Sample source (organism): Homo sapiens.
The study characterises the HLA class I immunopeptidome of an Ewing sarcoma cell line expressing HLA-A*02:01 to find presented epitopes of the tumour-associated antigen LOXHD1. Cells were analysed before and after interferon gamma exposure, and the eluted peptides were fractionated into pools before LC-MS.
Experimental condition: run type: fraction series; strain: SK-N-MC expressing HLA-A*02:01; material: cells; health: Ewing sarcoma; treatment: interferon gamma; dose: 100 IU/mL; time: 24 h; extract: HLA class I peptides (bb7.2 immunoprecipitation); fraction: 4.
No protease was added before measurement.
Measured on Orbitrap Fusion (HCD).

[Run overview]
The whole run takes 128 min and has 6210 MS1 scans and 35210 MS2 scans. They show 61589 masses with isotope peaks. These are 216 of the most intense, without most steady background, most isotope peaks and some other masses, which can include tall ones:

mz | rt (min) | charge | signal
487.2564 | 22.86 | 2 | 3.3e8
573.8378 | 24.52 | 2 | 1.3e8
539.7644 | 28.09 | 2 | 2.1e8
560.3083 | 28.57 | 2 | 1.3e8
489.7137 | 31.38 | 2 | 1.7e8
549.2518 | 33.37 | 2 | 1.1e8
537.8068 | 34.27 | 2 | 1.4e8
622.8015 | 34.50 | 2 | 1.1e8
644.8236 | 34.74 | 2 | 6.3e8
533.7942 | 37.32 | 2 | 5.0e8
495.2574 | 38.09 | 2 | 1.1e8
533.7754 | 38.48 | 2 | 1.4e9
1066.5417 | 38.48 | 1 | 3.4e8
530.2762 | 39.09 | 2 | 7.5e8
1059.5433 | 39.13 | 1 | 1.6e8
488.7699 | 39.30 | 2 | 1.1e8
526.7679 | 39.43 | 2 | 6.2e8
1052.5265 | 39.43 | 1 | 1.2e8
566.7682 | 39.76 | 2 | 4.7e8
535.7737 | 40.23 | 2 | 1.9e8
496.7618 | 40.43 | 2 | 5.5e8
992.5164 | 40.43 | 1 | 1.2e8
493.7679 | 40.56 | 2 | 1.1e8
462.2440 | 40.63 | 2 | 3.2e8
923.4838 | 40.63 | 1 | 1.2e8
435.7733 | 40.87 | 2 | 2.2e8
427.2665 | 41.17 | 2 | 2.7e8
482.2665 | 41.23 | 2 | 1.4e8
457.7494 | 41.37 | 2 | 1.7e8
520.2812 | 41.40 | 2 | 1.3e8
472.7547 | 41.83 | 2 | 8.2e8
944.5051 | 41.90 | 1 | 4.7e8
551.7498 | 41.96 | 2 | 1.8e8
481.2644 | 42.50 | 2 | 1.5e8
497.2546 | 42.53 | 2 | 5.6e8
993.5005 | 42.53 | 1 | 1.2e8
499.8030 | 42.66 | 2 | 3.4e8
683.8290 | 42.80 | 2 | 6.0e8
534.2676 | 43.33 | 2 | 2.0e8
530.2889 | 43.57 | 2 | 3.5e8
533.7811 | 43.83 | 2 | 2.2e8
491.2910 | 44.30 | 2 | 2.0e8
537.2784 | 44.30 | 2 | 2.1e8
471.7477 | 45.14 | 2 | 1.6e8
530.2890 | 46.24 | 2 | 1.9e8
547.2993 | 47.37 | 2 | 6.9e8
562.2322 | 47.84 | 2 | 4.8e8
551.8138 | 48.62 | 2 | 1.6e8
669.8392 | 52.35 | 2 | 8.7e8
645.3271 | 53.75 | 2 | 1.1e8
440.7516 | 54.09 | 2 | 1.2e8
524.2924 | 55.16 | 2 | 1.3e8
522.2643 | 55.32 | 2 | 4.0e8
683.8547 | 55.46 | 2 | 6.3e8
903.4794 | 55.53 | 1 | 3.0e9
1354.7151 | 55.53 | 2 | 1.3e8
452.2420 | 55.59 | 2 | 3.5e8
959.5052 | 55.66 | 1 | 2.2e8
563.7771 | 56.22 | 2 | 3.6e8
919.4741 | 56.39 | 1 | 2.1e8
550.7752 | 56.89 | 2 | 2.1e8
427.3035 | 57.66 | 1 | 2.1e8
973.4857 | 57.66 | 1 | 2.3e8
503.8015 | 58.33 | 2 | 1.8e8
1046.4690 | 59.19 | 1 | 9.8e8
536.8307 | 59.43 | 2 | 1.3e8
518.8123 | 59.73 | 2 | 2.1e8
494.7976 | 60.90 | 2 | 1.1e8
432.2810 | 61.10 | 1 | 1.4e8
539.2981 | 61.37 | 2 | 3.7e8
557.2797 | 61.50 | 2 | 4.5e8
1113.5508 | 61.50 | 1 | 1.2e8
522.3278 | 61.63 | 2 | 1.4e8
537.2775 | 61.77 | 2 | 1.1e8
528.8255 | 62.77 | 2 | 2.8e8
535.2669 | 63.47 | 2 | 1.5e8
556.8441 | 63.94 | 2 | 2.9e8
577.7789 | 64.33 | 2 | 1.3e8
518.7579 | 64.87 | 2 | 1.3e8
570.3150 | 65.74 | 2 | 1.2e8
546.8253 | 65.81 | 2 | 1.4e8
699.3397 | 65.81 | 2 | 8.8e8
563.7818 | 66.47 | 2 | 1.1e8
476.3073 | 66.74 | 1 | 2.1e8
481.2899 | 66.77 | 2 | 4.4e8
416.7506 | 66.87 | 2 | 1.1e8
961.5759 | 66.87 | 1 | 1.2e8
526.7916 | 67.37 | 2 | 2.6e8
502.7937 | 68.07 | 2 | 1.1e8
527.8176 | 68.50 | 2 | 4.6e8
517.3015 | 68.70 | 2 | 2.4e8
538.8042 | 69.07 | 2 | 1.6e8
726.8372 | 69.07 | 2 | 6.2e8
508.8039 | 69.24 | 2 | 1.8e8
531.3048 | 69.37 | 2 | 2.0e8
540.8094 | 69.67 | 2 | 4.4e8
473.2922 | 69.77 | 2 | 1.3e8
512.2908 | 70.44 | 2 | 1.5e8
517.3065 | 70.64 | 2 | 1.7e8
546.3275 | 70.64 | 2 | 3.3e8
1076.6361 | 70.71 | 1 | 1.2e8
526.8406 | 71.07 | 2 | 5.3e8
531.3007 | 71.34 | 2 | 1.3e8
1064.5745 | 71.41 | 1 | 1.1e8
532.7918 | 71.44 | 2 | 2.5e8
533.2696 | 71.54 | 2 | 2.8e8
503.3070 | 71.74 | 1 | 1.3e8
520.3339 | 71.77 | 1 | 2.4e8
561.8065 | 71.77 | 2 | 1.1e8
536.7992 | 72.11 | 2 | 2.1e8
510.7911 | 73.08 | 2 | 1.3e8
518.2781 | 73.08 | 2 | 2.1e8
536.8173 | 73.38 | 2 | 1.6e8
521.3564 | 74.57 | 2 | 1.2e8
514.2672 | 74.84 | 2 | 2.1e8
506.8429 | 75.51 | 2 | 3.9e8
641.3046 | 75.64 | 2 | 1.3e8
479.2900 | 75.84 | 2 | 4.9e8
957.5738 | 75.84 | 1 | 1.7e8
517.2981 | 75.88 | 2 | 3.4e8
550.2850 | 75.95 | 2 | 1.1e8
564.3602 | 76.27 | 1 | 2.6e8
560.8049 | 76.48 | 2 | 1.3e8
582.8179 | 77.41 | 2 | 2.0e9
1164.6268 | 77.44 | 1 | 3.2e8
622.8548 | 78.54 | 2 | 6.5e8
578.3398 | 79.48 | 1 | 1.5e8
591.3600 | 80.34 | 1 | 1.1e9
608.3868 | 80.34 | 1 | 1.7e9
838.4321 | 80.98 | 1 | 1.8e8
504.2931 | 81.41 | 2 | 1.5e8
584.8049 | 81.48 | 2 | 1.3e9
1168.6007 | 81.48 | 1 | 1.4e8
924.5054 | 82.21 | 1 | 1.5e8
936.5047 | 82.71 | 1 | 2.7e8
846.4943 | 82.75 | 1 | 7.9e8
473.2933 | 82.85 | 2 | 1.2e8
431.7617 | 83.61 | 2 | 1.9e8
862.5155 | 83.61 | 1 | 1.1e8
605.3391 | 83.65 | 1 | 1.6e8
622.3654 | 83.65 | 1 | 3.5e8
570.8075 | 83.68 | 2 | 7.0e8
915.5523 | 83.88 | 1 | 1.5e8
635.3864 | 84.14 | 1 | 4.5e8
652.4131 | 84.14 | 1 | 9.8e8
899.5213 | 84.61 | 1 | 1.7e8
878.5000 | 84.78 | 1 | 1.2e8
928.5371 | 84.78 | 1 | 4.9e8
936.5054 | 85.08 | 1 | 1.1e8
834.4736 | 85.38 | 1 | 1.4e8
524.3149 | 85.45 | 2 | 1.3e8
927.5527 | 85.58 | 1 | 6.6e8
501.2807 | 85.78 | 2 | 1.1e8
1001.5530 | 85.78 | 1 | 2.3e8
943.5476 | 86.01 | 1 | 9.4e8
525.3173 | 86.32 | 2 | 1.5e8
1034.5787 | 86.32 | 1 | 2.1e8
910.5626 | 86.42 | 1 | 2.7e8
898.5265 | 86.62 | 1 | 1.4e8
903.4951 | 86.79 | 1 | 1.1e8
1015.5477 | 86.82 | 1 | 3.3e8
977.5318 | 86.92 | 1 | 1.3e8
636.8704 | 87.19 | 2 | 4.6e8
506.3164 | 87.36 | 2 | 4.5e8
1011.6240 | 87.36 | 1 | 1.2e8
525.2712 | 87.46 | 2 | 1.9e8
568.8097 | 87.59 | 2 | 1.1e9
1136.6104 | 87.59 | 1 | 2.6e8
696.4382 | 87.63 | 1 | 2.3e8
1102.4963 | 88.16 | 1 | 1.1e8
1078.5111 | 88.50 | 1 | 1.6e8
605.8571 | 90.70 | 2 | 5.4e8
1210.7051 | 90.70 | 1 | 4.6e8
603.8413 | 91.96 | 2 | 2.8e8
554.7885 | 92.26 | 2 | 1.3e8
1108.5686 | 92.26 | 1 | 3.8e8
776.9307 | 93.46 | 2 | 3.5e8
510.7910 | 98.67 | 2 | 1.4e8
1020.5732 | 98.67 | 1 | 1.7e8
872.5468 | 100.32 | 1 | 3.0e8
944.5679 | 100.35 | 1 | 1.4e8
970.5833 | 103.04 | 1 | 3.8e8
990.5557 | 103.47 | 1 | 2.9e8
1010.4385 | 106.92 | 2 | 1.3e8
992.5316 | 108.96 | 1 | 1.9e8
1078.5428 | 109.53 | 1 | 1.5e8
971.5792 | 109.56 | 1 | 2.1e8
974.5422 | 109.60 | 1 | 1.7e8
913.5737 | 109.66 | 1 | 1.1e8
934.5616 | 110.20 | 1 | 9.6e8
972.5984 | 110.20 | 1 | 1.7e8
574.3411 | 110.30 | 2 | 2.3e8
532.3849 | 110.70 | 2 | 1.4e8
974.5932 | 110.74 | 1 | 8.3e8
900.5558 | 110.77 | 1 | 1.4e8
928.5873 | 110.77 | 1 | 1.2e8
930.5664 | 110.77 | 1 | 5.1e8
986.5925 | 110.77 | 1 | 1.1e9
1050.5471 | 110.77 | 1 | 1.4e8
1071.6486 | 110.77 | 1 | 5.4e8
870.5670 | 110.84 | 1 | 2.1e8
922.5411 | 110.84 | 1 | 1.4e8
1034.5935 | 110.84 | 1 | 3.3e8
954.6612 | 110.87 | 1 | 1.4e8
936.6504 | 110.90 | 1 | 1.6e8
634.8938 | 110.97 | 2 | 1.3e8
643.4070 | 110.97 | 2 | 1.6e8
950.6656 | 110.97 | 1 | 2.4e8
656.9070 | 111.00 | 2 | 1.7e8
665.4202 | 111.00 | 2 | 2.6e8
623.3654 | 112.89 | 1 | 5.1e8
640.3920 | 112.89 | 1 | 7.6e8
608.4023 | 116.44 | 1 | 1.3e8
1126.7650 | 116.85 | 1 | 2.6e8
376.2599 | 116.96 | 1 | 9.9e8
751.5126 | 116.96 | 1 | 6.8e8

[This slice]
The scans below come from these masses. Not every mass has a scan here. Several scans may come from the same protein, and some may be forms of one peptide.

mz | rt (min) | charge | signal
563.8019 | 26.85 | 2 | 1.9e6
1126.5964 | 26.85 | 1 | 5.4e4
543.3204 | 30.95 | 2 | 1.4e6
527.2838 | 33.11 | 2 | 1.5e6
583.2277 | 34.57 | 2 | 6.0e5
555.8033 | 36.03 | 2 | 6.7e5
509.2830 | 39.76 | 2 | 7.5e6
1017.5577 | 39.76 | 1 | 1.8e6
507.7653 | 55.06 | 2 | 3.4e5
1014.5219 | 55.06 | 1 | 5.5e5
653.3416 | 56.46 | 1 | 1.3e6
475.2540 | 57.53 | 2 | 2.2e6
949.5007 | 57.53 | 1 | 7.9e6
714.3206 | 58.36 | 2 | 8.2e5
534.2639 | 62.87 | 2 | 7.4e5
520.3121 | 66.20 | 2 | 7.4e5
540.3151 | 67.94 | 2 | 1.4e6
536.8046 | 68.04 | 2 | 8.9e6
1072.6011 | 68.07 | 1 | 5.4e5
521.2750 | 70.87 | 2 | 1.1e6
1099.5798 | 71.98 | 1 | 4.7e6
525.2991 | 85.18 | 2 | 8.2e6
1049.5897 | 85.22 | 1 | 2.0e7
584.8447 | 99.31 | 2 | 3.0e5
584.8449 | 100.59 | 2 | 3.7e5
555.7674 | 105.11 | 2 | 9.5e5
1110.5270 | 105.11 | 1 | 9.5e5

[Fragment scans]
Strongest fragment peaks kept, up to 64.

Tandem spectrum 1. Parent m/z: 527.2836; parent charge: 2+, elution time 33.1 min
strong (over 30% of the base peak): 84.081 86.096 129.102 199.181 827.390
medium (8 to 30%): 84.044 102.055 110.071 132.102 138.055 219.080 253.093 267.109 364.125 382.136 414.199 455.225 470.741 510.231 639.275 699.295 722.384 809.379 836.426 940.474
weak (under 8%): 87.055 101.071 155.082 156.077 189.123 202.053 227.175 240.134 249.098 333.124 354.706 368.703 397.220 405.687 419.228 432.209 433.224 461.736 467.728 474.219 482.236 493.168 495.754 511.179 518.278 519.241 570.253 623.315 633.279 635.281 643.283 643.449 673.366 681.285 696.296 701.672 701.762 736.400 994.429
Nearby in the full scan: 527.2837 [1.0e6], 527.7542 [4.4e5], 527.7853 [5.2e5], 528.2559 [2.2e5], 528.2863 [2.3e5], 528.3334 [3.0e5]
Annotation: {"y1 +L": 132.10, "y2 +G": 189.12, "y4 +HE": 455.23, "y5 +D": 570.25, "y6 +E": 699.30, "y7 +K": 827.39, "y7++": 414.20, "y8 +L": 940.47, "y8++": 470.74, "b2 +LL": 227.18, "b6": 736.40, "b6++": 368.70, "b7++ +E": 433.22, "b8++ +G": 461.74, "y6-H2O": 681.29, "y7-H2O": 809.38, "y7-NH3++": 405.69, "a2": 199.18, "parent-H2O++": 518.28, "int HE-H2O": 249.10, "int DH": 253.09, "int HE": 267.11, "int EDH-H2O": 364.13, "int EDH": 382.14, "int KEDH": 510.23, "int EDHE": 511.18, "immonium E-H2O": 84.04, "immonium K-NH3": 84.08, "immonium L/I": 86.10, "immonium E": 102.06, "immonium H": 110.07}
Peptide: LLKEDHEGL - 0.99
Source protein: Golgi-associated PDZ and coiled-coil motif-containing protein (GOPC, Q9HD26)

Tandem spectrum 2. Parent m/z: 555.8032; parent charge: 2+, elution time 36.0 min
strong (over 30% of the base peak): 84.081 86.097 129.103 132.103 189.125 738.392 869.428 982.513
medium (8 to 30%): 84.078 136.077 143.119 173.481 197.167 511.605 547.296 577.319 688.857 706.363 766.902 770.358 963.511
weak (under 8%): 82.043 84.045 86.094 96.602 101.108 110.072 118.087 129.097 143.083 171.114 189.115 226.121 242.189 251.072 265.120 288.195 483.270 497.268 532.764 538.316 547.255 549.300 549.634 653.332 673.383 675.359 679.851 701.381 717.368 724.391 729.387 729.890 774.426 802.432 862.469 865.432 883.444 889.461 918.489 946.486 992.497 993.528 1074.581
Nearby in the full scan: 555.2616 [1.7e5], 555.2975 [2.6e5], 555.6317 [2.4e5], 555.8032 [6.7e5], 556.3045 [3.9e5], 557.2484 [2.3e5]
Annotation: {"y1 +V": 118.09, "y2 +A": 189.13, "y5 +RTM": 577.32, "y6 +E": 706.36, "y7 +Y": 869.43, "y8 +I": 982.51, "b2 +KI": 242.19, "b8": 993.53, "b8++": 497.27, "y2-H2O": 171.11, "b6-NH3": 774.43, "a1": 101.11, "parent-NH3++": 547.30, "immonium E-H2O": 84.05, "immonium K-NH3": 84.08, "immonium L/I": 86.10, "immonium Y": 136.08}
Peptide: KIYERTMAV - 0.99
Source protein: NADH dehydrogenase [ubiquinone] 1 beta subcomplex subunit 5, mitochondrial (NDUFB5, O43674)

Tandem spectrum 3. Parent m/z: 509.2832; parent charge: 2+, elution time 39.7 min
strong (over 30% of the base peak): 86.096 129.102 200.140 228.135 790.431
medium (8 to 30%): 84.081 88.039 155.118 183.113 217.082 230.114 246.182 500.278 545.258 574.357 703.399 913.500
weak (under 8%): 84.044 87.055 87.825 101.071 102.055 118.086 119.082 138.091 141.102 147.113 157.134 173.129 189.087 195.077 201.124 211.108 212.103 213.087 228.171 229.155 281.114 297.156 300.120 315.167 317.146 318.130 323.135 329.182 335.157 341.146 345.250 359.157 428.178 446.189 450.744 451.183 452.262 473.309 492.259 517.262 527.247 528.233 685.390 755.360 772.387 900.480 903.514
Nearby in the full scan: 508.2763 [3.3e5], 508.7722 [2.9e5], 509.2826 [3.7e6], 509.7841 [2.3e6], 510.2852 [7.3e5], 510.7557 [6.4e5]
Annotation: {"y1 +V": 118.09, "y2 +K": 246.18, "y3 +V": 345.25, "y4 +Q": 473.31, "y5 +T": 574.36, "y6 +E": 703.40, "y7 +S": 790.43, "y8 +L": 903.51, "y8++": 452.26, "b2 +NL": 228.14, "b3 +S": 315.17, "b5 +ET": 545.26, "b7 +QV": 772.39, "b8 +K": 900.48, "b8++": 450.74, "y2-H2O": 228.17, "y2-NH3": 229.16, "y6-H2O": 685.39, "b2-NH3": 211.11, "b3-H2O": 297.16, "b5-H2O": 527.25, "b5-NH3": 528.23, "b7-NH3": 755.36, "a1": 87.06, "a2": 200.14, "a5": 517.26, "parent-H2O++": 500.28, "int LS-CO": 173.13, "int LS-H2O": 183.11, "int SE-CO": 189.09, "int LS": 201.12, "int TQ-H2O": 212.10, "int SE": 217.08, "int TQ": 230.11, "int SET-H2O": 300.12, "int SET": 318.13, "int TQV": 329.18, "int ETQ-H2O": 341.15, "int ETQ": 359.16, "int SETQ": 446.19, "immonium E-H2O": 84.04, "immonium K-NH3": 84.08, "immonium L/I": 86.10, "immonium Q": 101.07, "immonium E": 102.06}
Peptide: NLSETQVKV - 0.99
Source protein: Ventral anterior homeobox 1 (VAX1, Q5SQQ9) (or a close relative)

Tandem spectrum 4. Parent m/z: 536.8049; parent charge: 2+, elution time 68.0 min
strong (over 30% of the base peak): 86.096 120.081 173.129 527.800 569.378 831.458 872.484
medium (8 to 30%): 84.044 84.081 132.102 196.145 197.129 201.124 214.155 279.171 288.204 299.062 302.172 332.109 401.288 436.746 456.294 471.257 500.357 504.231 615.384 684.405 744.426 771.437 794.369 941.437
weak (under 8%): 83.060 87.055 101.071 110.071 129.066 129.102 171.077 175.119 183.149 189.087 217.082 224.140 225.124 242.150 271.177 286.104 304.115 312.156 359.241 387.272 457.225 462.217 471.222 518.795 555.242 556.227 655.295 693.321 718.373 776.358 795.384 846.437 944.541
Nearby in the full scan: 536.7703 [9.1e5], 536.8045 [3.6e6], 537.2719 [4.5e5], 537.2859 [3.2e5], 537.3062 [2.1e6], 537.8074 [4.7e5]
Annotation: {"y1 +L": 132.10, "y2 +R": 288.20, "y3 +A": 359.24, "y5 +PL": 569.38, "y6 +D": 684.41, "y7 +S": 771.44, "y8 +T": 872.48, "y8++": 436.75, "b2 +SL": 201.12, "b3 +T": 302.17, "b5 +SD": 504.23, "b9++": 471.26, "y2-NH3": 271.18, "a2": 173.13, "parent-H2O++": 527.80, "int TS-H2O": 171.08, "int TS": 189.09, "int TSD-H2O": 286.10, "int TSD": 304.12, "immonium L/I": 86.10}
Peptide: SLTSDPLARL - 0.99
Source protein: Arginine-glutamic acid dipeptide repeats protein (RERE, Q9P2R6)
Probably co-isolated: QLSEDVIRL, 2+, precursor 536.80. Ions: b2 242.15, y3 401.29, y4 500.36, y5 615.38, y6 744.43, y7 831.46, y8 944.54

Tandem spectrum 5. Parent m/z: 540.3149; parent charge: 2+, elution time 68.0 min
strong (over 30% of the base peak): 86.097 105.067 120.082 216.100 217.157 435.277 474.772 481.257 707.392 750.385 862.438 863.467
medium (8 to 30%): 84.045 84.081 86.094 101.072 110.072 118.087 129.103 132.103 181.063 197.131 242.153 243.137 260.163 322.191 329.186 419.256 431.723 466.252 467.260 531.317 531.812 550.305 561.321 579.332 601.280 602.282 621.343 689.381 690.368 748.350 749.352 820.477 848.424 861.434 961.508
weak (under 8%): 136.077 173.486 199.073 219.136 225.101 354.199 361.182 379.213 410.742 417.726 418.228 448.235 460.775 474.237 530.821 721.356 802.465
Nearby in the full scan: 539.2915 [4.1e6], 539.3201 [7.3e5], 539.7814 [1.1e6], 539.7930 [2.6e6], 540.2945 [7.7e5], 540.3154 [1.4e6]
Annotation: {"y1 +L": 132.10, "y2 +Q": 260.16, "b2 +QL": 242.15, "b3 +H": 379.21, "b5 +SI": 579.33, "b6 +Q": 707.39, "b6++": 354.20, "b7 +L": 820.48, "b7++": 410.74, "b8++ +Q": 474.77, "y2-NH3": 243.14, "b4-H2O": 448.24, "b5-H2O": 561.32, "b6-H2O": 689.38, "b6-NH3": 690.37, "b7-H2O": 802.47, "a1": 101.07, "parent-H2O++": 531.32, "parent-NH3++": 531.81, "immonium Q-NH3": 84.05, "immonium L/I": 86.10, "immonium H": 110.07}
Peptide: QLHSIQLQL - 0.85; else VAGHTLQIQL - 0.15
More than one sequence is compatible with the scan.
Source protein: Golgi-associated PDZ and coiled-coil motif-containing protein (GOPC, Q9HD26)
Probably co-isolated: SQIEADFRL, 2+, precursor 539.78. Ions: b2 216.10, b3 329.19, y3 435.28, y4 550.31, y5 621.34, y6 750.39, y7 863.47

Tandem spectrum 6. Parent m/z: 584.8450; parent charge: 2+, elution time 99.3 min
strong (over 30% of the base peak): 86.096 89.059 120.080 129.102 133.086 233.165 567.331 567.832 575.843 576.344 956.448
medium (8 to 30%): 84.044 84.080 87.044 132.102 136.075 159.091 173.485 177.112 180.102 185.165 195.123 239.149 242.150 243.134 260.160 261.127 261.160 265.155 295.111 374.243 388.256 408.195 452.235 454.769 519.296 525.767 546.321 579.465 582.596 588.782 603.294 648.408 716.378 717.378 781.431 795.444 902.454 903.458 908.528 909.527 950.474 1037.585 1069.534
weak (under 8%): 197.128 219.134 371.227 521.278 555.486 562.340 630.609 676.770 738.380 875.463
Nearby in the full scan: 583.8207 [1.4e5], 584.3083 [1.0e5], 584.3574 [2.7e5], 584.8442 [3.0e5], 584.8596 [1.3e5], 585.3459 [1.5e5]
Annotation: {"y1 +L": 132.10, "y2 +Q": 260.16, "y3 +K": 388.26, "y5 +FI": 648.41, "y6 +M[Oxidation]": 795.44, "y7 +L": 908.53, "y7++": 454.77, "b2 +FL": 261.16, "b3 +L": 374.24, "b4 +M[Oxidation]": 521.28, "b6 +FI": 781.43, "b7 +K": 909.53, "b8 +Q": 1037.59, "b8++": 519.30, "y2-H2O": 242.15, "y2-NH3": 243.13, "y3-NH3": 371.23, "a2": 233.17, "parent-H2O++": 575.84, "int LM[Oxidation]F": 408.20, "immonium Q-NH3": 84.04, "immonium K-NH3": 84.08, "immonium L/I": 86.10, "immonium F": 120.08}
Peptide: FLLM[Oxidation]FIKQL - 0.99
Source protein: Lipopolysaccharide-responsive and beige-like anchor protein (LRBA, P50851)

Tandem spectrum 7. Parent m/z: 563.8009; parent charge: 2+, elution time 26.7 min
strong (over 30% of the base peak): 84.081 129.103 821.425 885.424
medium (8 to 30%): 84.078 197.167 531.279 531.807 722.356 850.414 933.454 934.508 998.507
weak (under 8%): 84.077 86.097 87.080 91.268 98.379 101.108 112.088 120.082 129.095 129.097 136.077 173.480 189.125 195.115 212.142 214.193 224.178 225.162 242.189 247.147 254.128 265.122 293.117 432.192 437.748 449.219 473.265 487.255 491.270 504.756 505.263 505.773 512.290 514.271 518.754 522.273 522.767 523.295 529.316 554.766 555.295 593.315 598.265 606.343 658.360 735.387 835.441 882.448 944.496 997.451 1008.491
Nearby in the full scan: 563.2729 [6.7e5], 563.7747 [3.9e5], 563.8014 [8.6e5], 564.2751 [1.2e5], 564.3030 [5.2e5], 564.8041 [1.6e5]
Against scan 2, the neutral mass is about 16.00 Da heavier. Recurring here: scan 2's b2 and y2. Shifted by that mass, divided by the ion's charge: that scan's b8++ to 505.26, y5 to 593.32, y6 to 722.36, y7 to 885.42, y8 to 998.51.
Annotation: {"y2 +AV": 189.13, "y5 +RTM[Oxidation]": 593.32, "y6 +E": 722.36, "y7 +Y": 885.42, "y8 +I": 998.51, "b2 +KI": 242.19, "b8++": 505.26, "y5-CH4SO": 529.32, "y6-CH4SO": 658.36, "y7-CH4SO": 821.43, "y8-CH4SO": 934.51, "b2-H2O": 224.18, "b2-NH3": 225.16, "a1": 101.11, "a2": 214.19, "parent-CH4SO++": 531.81, "parent-NH3++": 555.30, "int YER": 449.22, "immonium K-NH3": 84.08, "immonium L/I": 86.10, "immonium R-NH3": 112.09, "immonium Y": 136.08}
Peptide: KIYERTM[Oxidation]AV - 0.99
Source protein: NADH dehydrogenase [ubiquinone] 1 beta subcomplex subunit 5, mitochondrial (NDUFB5, O43674)

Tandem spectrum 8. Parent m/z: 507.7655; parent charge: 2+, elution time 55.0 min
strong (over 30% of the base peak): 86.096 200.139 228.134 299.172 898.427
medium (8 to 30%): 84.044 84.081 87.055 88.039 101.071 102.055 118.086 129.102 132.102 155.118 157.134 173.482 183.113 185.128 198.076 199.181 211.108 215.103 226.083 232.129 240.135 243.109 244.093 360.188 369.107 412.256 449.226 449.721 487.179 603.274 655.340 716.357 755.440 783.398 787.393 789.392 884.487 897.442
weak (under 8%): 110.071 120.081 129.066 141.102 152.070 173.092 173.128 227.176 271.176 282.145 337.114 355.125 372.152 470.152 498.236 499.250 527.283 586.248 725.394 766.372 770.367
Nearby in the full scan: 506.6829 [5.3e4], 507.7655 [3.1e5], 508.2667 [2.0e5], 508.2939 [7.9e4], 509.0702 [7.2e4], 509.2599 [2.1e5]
Annotation: {"y1 +V": 118.09, "y2 +N": 232.13, "y3 +Q": 360.19, "y5 +DQ": 603.27, "y6 +I": 716.36, "y7 +A": 787.39, "b2 +NL": 228.13, "b3 +A": 299.17, "b4 +I": 412.26, "b5 +D": 527.28, "b6 +Q": 655.34, "b7 +Q": 783.40, "b8 +N": 897.44, "y2-NH3": 215.10, "y5-NH3": 586.25, "y7-NH3": 770.37, "b2-NH3": 211.11, "b3-NH3": 282.15, "b7-NH3": 766.37, "a1": 87.06, "a2": 200.14, "a3": 271.18, "parent-NH3++": 499.25, "int LA-CO": 157.13, "int LA": 185.13, "int QN": 243.11, "int DQ": 244.09, "int DQQ": 372.15, "immonium Q-NH3": 84.04, "immonium L/I": 86.10, "immonium D": 88.04, "immonium Q": 101.07}
Peptide: NLAIDQQNV - 0.99
Source protein: Kelch-like protein 18 (KLHL18, O94889)

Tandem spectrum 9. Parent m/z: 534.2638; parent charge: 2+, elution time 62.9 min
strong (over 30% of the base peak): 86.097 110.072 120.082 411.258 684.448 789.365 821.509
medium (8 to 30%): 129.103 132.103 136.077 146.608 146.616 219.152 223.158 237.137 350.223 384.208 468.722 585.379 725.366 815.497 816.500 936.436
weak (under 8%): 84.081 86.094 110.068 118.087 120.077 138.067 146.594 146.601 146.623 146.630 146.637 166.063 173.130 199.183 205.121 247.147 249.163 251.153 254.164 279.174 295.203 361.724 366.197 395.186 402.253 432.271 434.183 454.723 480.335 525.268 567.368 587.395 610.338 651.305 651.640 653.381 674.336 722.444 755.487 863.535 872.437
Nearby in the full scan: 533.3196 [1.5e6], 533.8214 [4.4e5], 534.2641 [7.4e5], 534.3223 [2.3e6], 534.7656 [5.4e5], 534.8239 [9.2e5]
Annotation: {"y1 +L": 132.10, "y2 +F": 279.17, "y6": 651.31, "b6": 674.34, "b7 +D": 789.37, "b7++": 395.19, "b8 +F": 936.44, "b8++": 468.72, "b6-CH4SO": 610.34, "b7-CH4SO": 725.37, "b8-CH4SO": 872.44, "parent-H2O++": 525.27, "immonium L/I": 86.10, "immonium F": 120.08}
Peptide: M[Oxidation]LRAADDFL - 0.95
Source protein: Interferon-induced protein 44-like (IFI44L, Q53G44)
Probably co-isolated: FVHPRLLSV, 2+, precursor 534.32. Ions: y1 118.09, y2 205.12, b2 247.15, b3 384.21, y5 587.40, y6 684.45, y7 821.51, b7 863.54

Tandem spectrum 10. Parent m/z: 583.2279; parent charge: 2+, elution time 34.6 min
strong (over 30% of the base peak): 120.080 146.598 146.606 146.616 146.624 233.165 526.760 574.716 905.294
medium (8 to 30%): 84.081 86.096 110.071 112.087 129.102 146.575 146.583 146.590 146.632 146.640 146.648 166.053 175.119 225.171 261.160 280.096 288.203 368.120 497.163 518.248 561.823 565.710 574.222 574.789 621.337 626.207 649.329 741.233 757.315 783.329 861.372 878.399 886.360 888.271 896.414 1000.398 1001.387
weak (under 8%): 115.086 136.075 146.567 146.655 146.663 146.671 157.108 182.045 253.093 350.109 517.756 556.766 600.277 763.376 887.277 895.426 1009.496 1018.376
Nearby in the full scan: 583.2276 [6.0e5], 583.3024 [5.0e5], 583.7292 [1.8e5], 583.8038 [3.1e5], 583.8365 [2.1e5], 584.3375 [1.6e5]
Annotation: {"y1 +M[Oxidation]": 166.05, "y2 +N": 280.10, "y7": 905.29, "y8 +L": 1018.38, "b2 +FL": 261.16, "b6": 757.32, "b7 +E": 886.36, "b8 +N": 1000.40, "y7-H2O": 887.28, "y7-NH3": 888.27, "a2": 233.17, "parent-H2O++": 574.22, "parent-NH3++": 574.72, "int DDH": 368.12, "int DDHE": 497.16, "immonium L/I": 86.10, "immonium H": 110.07, "immonium F": 120.08}
Peptide: FLDDHEENM[Oxidation] - 0.99
Source protein: Scavenger receptor class A member 3 (SCARA3, Q6AZY7)
Probably co-isolated: RLYSENDRL, 2+, precursor 583.30. Ions: y2 288.20, b5 649.33, b6 763.38, b7 878.40, y7 896.41, y8 1009.50

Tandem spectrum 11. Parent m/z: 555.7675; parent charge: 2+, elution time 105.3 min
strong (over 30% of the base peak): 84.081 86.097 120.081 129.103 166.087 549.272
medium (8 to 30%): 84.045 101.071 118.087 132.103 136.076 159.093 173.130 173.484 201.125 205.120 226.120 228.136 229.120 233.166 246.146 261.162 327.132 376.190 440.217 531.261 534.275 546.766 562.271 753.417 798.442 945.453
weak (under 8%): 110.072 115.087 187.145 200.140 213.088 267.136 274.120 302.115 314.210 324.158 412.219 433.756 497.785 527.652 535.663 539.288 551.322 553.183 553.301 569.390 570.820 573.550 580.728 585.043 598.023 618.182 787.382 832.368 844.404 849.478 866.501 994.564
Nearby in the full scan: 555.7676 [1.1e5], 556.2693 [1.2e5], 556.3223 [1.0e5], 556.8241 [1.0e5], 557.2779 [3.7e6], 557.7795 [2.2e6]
Annotation: {"y1 +F": 166.09, "y2 +T": 267.14, "y3 +G": 324.16, "y5 +PQ": 549.27, "b2 +FL": 261.16, "b3 +D": 376.19, "b4 +W": 562.27, "b6 +PQ": 787.38, "b7 +G": 844.40, "b8 +T": 945.45, "y5-H2O": 531.26, "y7-H2O": 832.37, "a2": 233.17, "a4": 534.28, "parent-H2O++": 546.77, "int LD-CO": 201.13, "int PQ": 226.12, "int LD": 229.12, "int DW-CO": 274.12, "int DW": 302.12, "immonium Q-NH3": 84.05, "immonium L/I": 86.10, "immonium Q": 101.07, "immonium F": 120.08, "immonium W": 159.09}
Peptide: FLDWPQGTF - 0.99
Source protein: Electron transfer flavoprotein subunit beta (ETFB, P38117)

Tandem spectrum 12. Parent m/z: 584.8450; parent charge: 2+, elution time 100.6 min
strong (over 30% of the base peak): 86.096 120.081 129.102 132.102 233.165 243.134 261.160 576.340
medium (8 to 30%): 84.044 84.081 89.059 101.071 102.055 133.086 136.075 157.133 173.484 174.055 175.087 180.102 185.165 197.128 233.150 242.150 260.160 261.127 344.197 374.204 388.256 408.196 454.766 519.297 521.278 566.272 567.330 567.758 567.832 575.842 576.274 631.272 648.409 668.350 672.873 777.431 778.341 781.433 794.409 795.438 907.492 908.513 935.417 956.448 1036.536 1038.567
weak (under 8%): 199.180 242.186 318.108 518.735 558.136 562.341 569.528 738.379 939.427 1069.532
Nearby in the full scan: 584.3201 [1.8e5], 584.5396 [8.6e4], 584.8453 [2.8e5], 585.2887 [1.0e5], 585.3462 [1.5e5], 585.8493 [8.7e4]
Same precursor as scan 6. Shared peaks include scan 6's b6, b8++, y1, y2, y3, y5, y6 and y7++.
Annotation: {"y1 +L": 132.10, "y2 +Q": 260.16, "y3 +K": 388.26, "y5 +FI": 648.41, "y6 +M[Oxidation]": 795.44, "y7++ +L": 454.77, "b2 +FL": 261.16, "b4 +LM[Oxidation]": 521.28, "b5 +F": 668.35, "b6 +I": 781.43, "b8++ +KQ": 519.30, "y2-H2O": 242.15, "y2-NH3": 243.13, "a2": 233.17, "parent-H2O++": 575.84, "int IK": 242.19, "int LM[Oxidation]": 261.13, "int LM[Oxidation]F": 408.20, "immonium Q-NH3": 84.04, "immonium K-NH3": 84.08, "immonium L/I": 86.10, "immonium Q": 101.07, "immonium F": 120.08}
Peptide: FLLM[Oxidation]FIKQL - 0.99
Source protein: Lipopolysaccharide-responsive and beige-like anchor protein (LRBA, P50851)

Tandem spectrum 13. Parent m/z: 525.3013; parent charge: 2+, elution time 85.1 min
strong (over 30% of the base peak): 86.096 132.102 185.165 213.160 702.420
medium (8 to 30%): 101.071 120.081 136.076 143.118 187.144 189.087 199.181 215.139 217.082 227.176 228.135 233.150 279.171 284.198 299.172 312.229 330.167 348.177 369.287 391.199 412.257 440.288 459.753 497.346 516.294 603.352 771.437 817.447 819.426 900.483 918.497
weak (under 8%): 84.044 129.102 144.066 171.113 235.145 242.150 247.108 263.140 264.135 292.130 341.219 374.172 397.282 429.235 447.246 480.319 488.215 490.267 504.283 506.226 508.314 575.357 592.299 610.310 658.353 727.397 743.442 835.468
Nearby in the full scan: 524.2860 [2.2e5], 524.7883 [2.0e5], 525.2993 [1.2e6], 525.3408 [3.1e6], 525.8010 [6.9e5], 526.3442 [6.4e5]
Annotation: {"y1 +L": 132.10, "y2 +T": 233.15, "y3 +D": 348.18, "y4 +V": 447.25, "y5 +Y": 610.31, "b2 +VL": 213.16, "b3 +V": 312.23, "b4 +Q": 440.29, "b5 +Y": 603.35, "b6 +V": 702.42, "b7 +D": 817.45, "b8 +T": 918.50, "y2-H2O": 215.14, "y3-H2O": 330.17, "y4-H2O": 429.24, "y5-H2O": 592.30, "y7-H2O": 819.43, "b8-H2O": 900.48, "a2": 185.17, "a5": 575.36, "parent-H2O++": 516.29, "int DT-CO": 189.09, "int DT": 217.08, "int VQ": 228.14, "int YV-CO": 235.15, "int YV": 263.14, "int QY-CO": 264.14, "int QY": 292.13, "int LVQ": 341.22, "int VQY": 391.20, "int VQYV": 490.27, "int LVQY": 504.28, "int QYVD": 506.23, "immonium Q-NH3": 84.04, "immonium L/I": 86.10, "immonium Q": 101.07, "immonium Y": 136.08}
Peptide: VLVQYVDTL - 0.90
Source protein: UDP-galactose translocator (SLC35A2, P78381)

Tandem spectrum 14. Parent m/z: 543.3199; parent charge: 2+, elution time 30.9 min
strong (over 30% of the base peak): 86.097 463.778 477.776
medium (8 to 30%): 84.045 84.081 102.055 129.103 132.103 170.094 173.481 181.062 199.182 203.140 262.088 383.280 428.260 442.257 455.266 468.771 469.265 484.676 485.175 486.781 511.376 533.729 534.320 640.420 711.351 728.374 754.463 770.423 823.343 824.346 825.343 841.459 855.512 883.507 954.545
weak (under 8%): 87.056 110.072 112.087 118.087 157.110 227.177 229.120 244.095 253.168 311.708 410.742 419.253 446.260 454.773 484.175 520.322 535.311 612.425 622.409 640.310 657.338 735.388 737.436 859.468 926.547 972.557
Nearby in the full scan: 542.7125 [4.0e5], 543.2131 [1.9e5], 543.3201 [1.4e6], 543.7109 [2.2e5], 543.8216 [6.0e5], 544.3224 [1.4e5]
Annotation: {"y1 +L": 132.10, "y2 +A": 203.14, "y7": 859.47, "y8 +L": 972.56, "y8++": 486.78, "b2 +LL": 227.18, "b3 +R": 383.28, "b4 +K": 511.38, "b5 +E": 640.42, "b6 +N": 754.46, "b7 +E": 883.51, "b7++": 442.26, "b8 +A": 954.55, "b8++": 477.78, "y7-H2O": 841.46, "b5-H2O": 622.41, "b5-H2O++": 311.71, "b6-NH3": 737.44, "b8-H2O++": 468.77, "b8-NH3++": 469.27, "a2": 199.18, "a5": 612.43, "a7": 855.51, "a8": 926.55, "parent-H2O++": 534.32, "int EN": 244.10, "immonium E-H2O": 84.05, "immonium K-NH3": 84.08, "immonium L/I": 86.10, "immonium N": 87.06, "immonium E": 102.06, "immonium R-NH3": 112.09}
Peptide: LLRKENEAL - 0.99
Source protein: Golgi-associated PDZ and coiled-coil motif-containing protein (GOPC, Q9HD26)

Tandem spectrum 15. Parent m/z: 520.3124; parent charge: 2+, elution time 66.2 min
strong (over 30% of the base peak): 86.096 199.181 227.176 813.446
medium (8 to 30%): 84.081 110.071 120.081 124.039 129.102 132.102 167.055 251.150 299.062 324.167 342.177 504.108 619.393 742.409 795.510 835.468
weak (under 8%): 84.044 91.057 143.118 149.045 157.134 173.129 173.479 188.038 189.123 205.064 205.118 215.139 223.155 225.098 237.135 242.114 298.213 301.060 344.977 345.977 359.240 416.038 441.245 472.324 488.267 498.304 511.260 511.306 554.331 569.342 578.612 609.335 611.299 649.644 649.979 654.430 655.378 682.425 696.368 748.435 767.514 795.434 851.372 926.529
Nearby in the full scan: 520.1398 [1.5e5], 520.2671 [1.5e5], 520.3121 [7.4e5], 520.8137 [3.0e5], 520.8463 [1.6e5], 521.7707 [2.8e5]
Annotation: {"y2 +SV": 205.12, "y3 +H": 342.18, "y4 +V": 441.25, "y5 +L": 554.33, "y6 +T": 655.38, "y7 +S": 742.41, "y8 +A": 813.45, "y9 +L": 926.53, "b2 +LL": 227.18, "b3 +A": 298.21, "y3-H2O": 324.17, "y8-H2O": 795.43, "a2": 199.18, "parent-H2O++": 511.31, "int TL": 215.14, "int HS": 225.10, "int VH": 237.14, "immonium L/I": 86.10, "immonium H": 110.07}
Peptide: LLASTLVHSV - 0.99
Source protein: Bcl-2-associated transcription factor 1 (BCLAF1, Q9NYF8)
Probably co-isolated: GM[Oxidation]SEFLRAL, 2+, precursor 520.27. Ions: y1 132.10, b2 205.06, y3 359.24, y4 472.32, y5 619.39, y6 748.44, y7 835.47

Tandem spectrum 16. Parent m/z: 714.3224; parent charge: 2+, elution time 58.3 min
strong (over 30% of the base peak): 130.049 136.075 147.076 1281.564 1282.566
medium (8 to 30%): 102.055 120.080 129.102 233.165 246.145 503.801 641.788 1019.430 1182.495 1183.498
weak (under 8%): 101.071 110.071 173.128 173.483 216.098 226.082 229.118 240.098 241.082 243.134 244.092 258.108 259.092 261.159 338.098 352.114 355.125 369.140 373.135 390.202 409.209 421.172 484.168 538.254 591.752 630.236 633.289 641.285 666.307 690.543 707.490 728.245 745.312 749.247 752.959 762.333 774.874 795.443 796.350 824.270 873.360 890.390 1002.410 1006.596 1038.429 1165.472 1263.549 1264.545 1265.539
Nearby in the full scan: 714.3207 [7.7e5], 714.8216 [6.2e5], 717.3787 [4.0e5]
Annotation: {"y1 +Q": 147.08, "y2 +V": 246.15, "y3 +Y": 409.21, "y4 +E": 538.25, "y5 +Q": 666.31, "y8 +NEE": 1038.43, "b2 +FI": 261.16, "b3 +E": 390.20, "b5 +NE": 633.29, "b6 +E": 762.33, "b7 +Q": 890.39, "b8 +E": 1019.43, "b9 +Y": 1182.50, "b10 +V": 1281.56, "y1-NH3": 130.05, "y2-NH3": 229.12, "b7-NH3": 873.36, "b8-NH3": 1002.41, "b9-NH3": 1165.47, "b10-H2O": 1263.55, "b10-NH3": 1264.55, "a2": 233.17, "int EN-CO": 216.10, "int EN-H2O": 226.08, "int EQ-H2O": 240.10, "int EE-H2O": 241.08, "int IE": 243.13, "int EN": 244.09, "int EQ": 258.11, "int EE": 259.09, "int ENE-H2O": 355.13, "int ENE": 373.14, "int QEY": 421.17, "immonium Q": 101.07, "immonium E": 102.06, "immonium F": 120.08, "immonium Y": 136.08, "b9 isotope": 1183.50, "b10-NH3 isotope": 1265.54, "b10 isotope": 1282.57}
Peptide: FIENEEQEYVQ - 0.99
Source protein: Annexin A1 (ANXA1, P04083)

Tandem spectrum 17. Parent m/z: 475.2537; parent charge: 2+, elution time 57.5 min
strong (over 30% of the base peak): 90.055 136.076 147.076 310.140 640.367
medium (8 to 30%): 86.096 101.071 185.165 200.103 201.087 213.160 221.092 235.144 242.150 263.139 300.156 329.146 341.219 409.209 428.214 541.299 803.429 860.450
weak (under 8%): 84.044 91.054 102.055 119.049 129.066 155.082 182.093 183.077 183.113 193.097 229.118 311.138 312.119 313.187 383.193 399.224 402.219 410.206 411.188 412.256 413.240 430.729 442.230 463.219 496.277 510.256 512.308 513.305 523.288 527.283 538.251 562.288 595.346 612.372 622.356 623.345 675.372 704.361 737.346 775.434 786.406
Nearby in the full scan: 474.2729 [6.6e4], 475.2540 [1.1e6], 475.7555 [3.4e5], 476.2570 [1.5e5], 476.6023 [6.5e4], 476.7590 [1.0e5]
Annotation: {"y1 +A": 90.06, "y2 +G": 147.08, "y3 +Y": 310.14, "y4 +V": 409.21, "y5 +E": 538.25, "y7 +QA": 737.35, "b2 +VL": 213.16, "b3 +Q": 341.22, "b4 +A": 412.26, "b5 +E": 541.30, "b6 +V": 640.37, "b7 +Y": 803.43, "b8 +G": 860.45, "y2-H2O": 129.07, "b5-H2O": 523.29, "b6-H2O": 622.36, "b6-NH3": 623.35, "b7-NH3": 786.41, "a2": 185.17, "a5": 513.31, "a6": 612.37, "a7": 775.43, "int AE-H2O": 183.08, "int YG-CO": 193.10, "int QA": 200.10, "int AE": 201.09, "int YG": 221.09, "int EV": 229.12, "int VY-CO": 235.14, "int LQ": 242.15, "int VY": 263.14, "int AEV": 300.16, "int QAE-H2O": 311.14, "int LQA": 313.19, "int QAE": 329.15, "int QAEV": 428.21, "int LQAE": 442.23, "int AEVY": 463.22, "immonium E-H2O": 84.04, "immonium L/I": 86.10, "immonium Q": 101.07, "immonium E": 102.06, "immonium Y": 136.08}
Peptide: VLQAEVYGA - 0.99
Source protein: Golgi-associated PDZ and coiled-coil motif-containing protein (GOPC, Q9HD26)

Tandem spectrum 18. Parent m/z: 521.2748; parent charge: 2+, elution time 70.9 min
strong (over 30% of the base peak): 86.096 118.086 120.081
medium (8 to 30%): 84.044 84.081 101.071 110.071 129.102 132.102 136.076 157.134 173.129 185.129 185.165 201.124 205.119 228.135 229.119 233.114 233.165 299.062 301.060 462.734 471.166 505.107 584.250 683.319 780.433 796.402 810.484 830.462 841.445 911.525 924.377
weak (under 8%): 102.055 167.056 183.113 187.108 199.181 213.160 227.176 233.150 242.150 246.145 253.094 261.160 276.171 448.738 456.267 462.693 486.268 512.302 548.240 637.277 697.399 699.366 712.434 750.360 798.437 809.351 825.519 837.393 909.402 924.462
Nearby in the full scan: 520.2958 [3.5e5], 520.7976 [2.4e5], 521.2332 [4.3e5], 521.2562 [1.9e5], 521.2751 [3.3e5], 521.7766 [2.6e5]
Annotation: {"y1 +V": 118.09, "y2 +Q": 246.15, "b4": 471.17, "b5 +L": 584.25, "b6 +V": 683.32, "b7 +L": 796.40, "b8 +Q": 924.46, "b8++": 462.73, "y2-H2O": 228.14, "y2-NH3": 229.12, "immonium Q-NH3": 84.04, "immonium L/I": 86.10, "immonium Q": 101.07, "immonium H": 110.07}
Peptide: SMHDLVLQV - 0.99
Source protein: Scavenger receptor class A member 3 (SCARA3, Q6AZY7)

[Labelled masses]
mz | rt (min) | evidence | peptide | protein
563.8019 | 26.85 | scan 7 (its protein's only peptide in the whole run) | KIYERTM[Oxidation]AV | NDUFB5 (rests on one peptide)
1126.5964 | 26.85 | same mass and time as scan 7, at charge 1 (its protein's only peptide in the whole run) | KIYERTM[Oxidation]AV | NDUFB5 (rests on one peptide)
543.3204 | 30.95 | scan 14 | LLRKENEAL | GOPC
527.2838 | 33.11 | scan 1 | LLKEDHEGL | GOPC
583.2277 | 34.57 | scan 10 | FLDDHEENM[Oxidation] | SCARA3
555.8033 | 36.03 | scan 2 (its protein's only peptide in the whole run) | KIYERTMAV | NDUFB5 (rests on one peptide)
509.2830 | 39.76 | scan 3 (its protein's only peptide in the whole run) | NLSETQVKV | VAX1 (or a close relative) (rests on one peptide)
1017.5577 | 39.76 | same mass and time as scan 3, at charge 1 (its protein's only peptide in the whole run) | NLSETQVKV | VAX1 (or a close relative) (rests on one peptide)
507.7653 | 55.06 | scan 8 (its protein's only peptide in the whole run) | NLAIDQQNV | KLHL18 (rests on one peptide)
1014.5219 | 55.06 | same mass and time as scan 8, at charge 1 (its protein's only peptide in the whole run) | NLAIDQQNV | KLHL18 (rests on one peptide)
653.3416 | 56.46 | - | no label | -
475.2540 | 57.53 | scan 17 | VLQAEVYGA | GOPC
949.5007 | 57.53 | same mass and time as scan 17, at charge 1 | VLQAEVYGA | GOPC
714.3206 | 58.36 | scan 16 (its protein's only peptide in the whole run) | FIENEEQEYVQ | ANXA1 (rests on one peptide)
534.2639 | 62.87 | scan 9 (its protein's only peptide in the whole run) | M[Oxidation]LRAADDFL | IFI44L (rests on one peptide)
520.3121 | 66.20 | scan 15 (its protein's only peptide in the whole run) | LLASTLVHSV | BCLAF1 (rests on one peptide)
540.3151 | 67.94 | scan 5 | QLHSIQLQL | GOPC
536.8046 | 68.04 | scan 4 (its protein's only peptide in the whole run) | SLTSDPLARL | RERE (rests on one peptide)
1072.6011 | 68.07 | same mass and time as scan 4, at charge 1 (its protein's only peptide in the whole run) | SLTSDPLARL | RERE (rests on one peptide)
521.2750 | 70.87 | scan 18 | SMHDLVLQV | SCARA3
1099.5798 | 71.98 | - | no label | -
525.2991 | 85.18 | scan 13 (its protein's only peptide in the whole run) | VLVQYVDTL | SLC35A2 (rests on one peptide)
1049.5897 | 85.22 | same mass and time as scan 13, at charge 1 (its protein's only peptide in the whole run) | VLVQYVDTL | SLC35A2 (rests on one peptide)
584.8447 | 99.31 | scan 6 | FLLM[Oxidation]FIKQL | LRBA
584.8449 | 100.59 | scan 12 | FLLM[Oxidation]FIKQL | LRBA
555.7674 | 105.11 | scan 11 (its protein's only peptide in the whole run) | FLDWPQGTF | ETFB (rests on one peptide)
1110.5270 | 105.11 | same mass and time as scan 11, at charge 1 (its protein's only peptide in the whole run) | FLDWPQGTF | ETFB (rests on one peptide)

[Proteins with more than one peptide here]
- Scans 1, 5, 14 and 17: 4 peptides of Golgi-associated PDZ and coiled-coil motif-containing protein (GOPC, Q9HD26). These scans cover residues 125-133, 181-189, 195-203 and 291-299 of its 462 residues.
- Scans 10 and 18: 2 peptides of Scavenger receptor class A member 3 (SCARA3, Q6AZY7). These scans cover residues 296-304 and 317-325 of its 606 residues.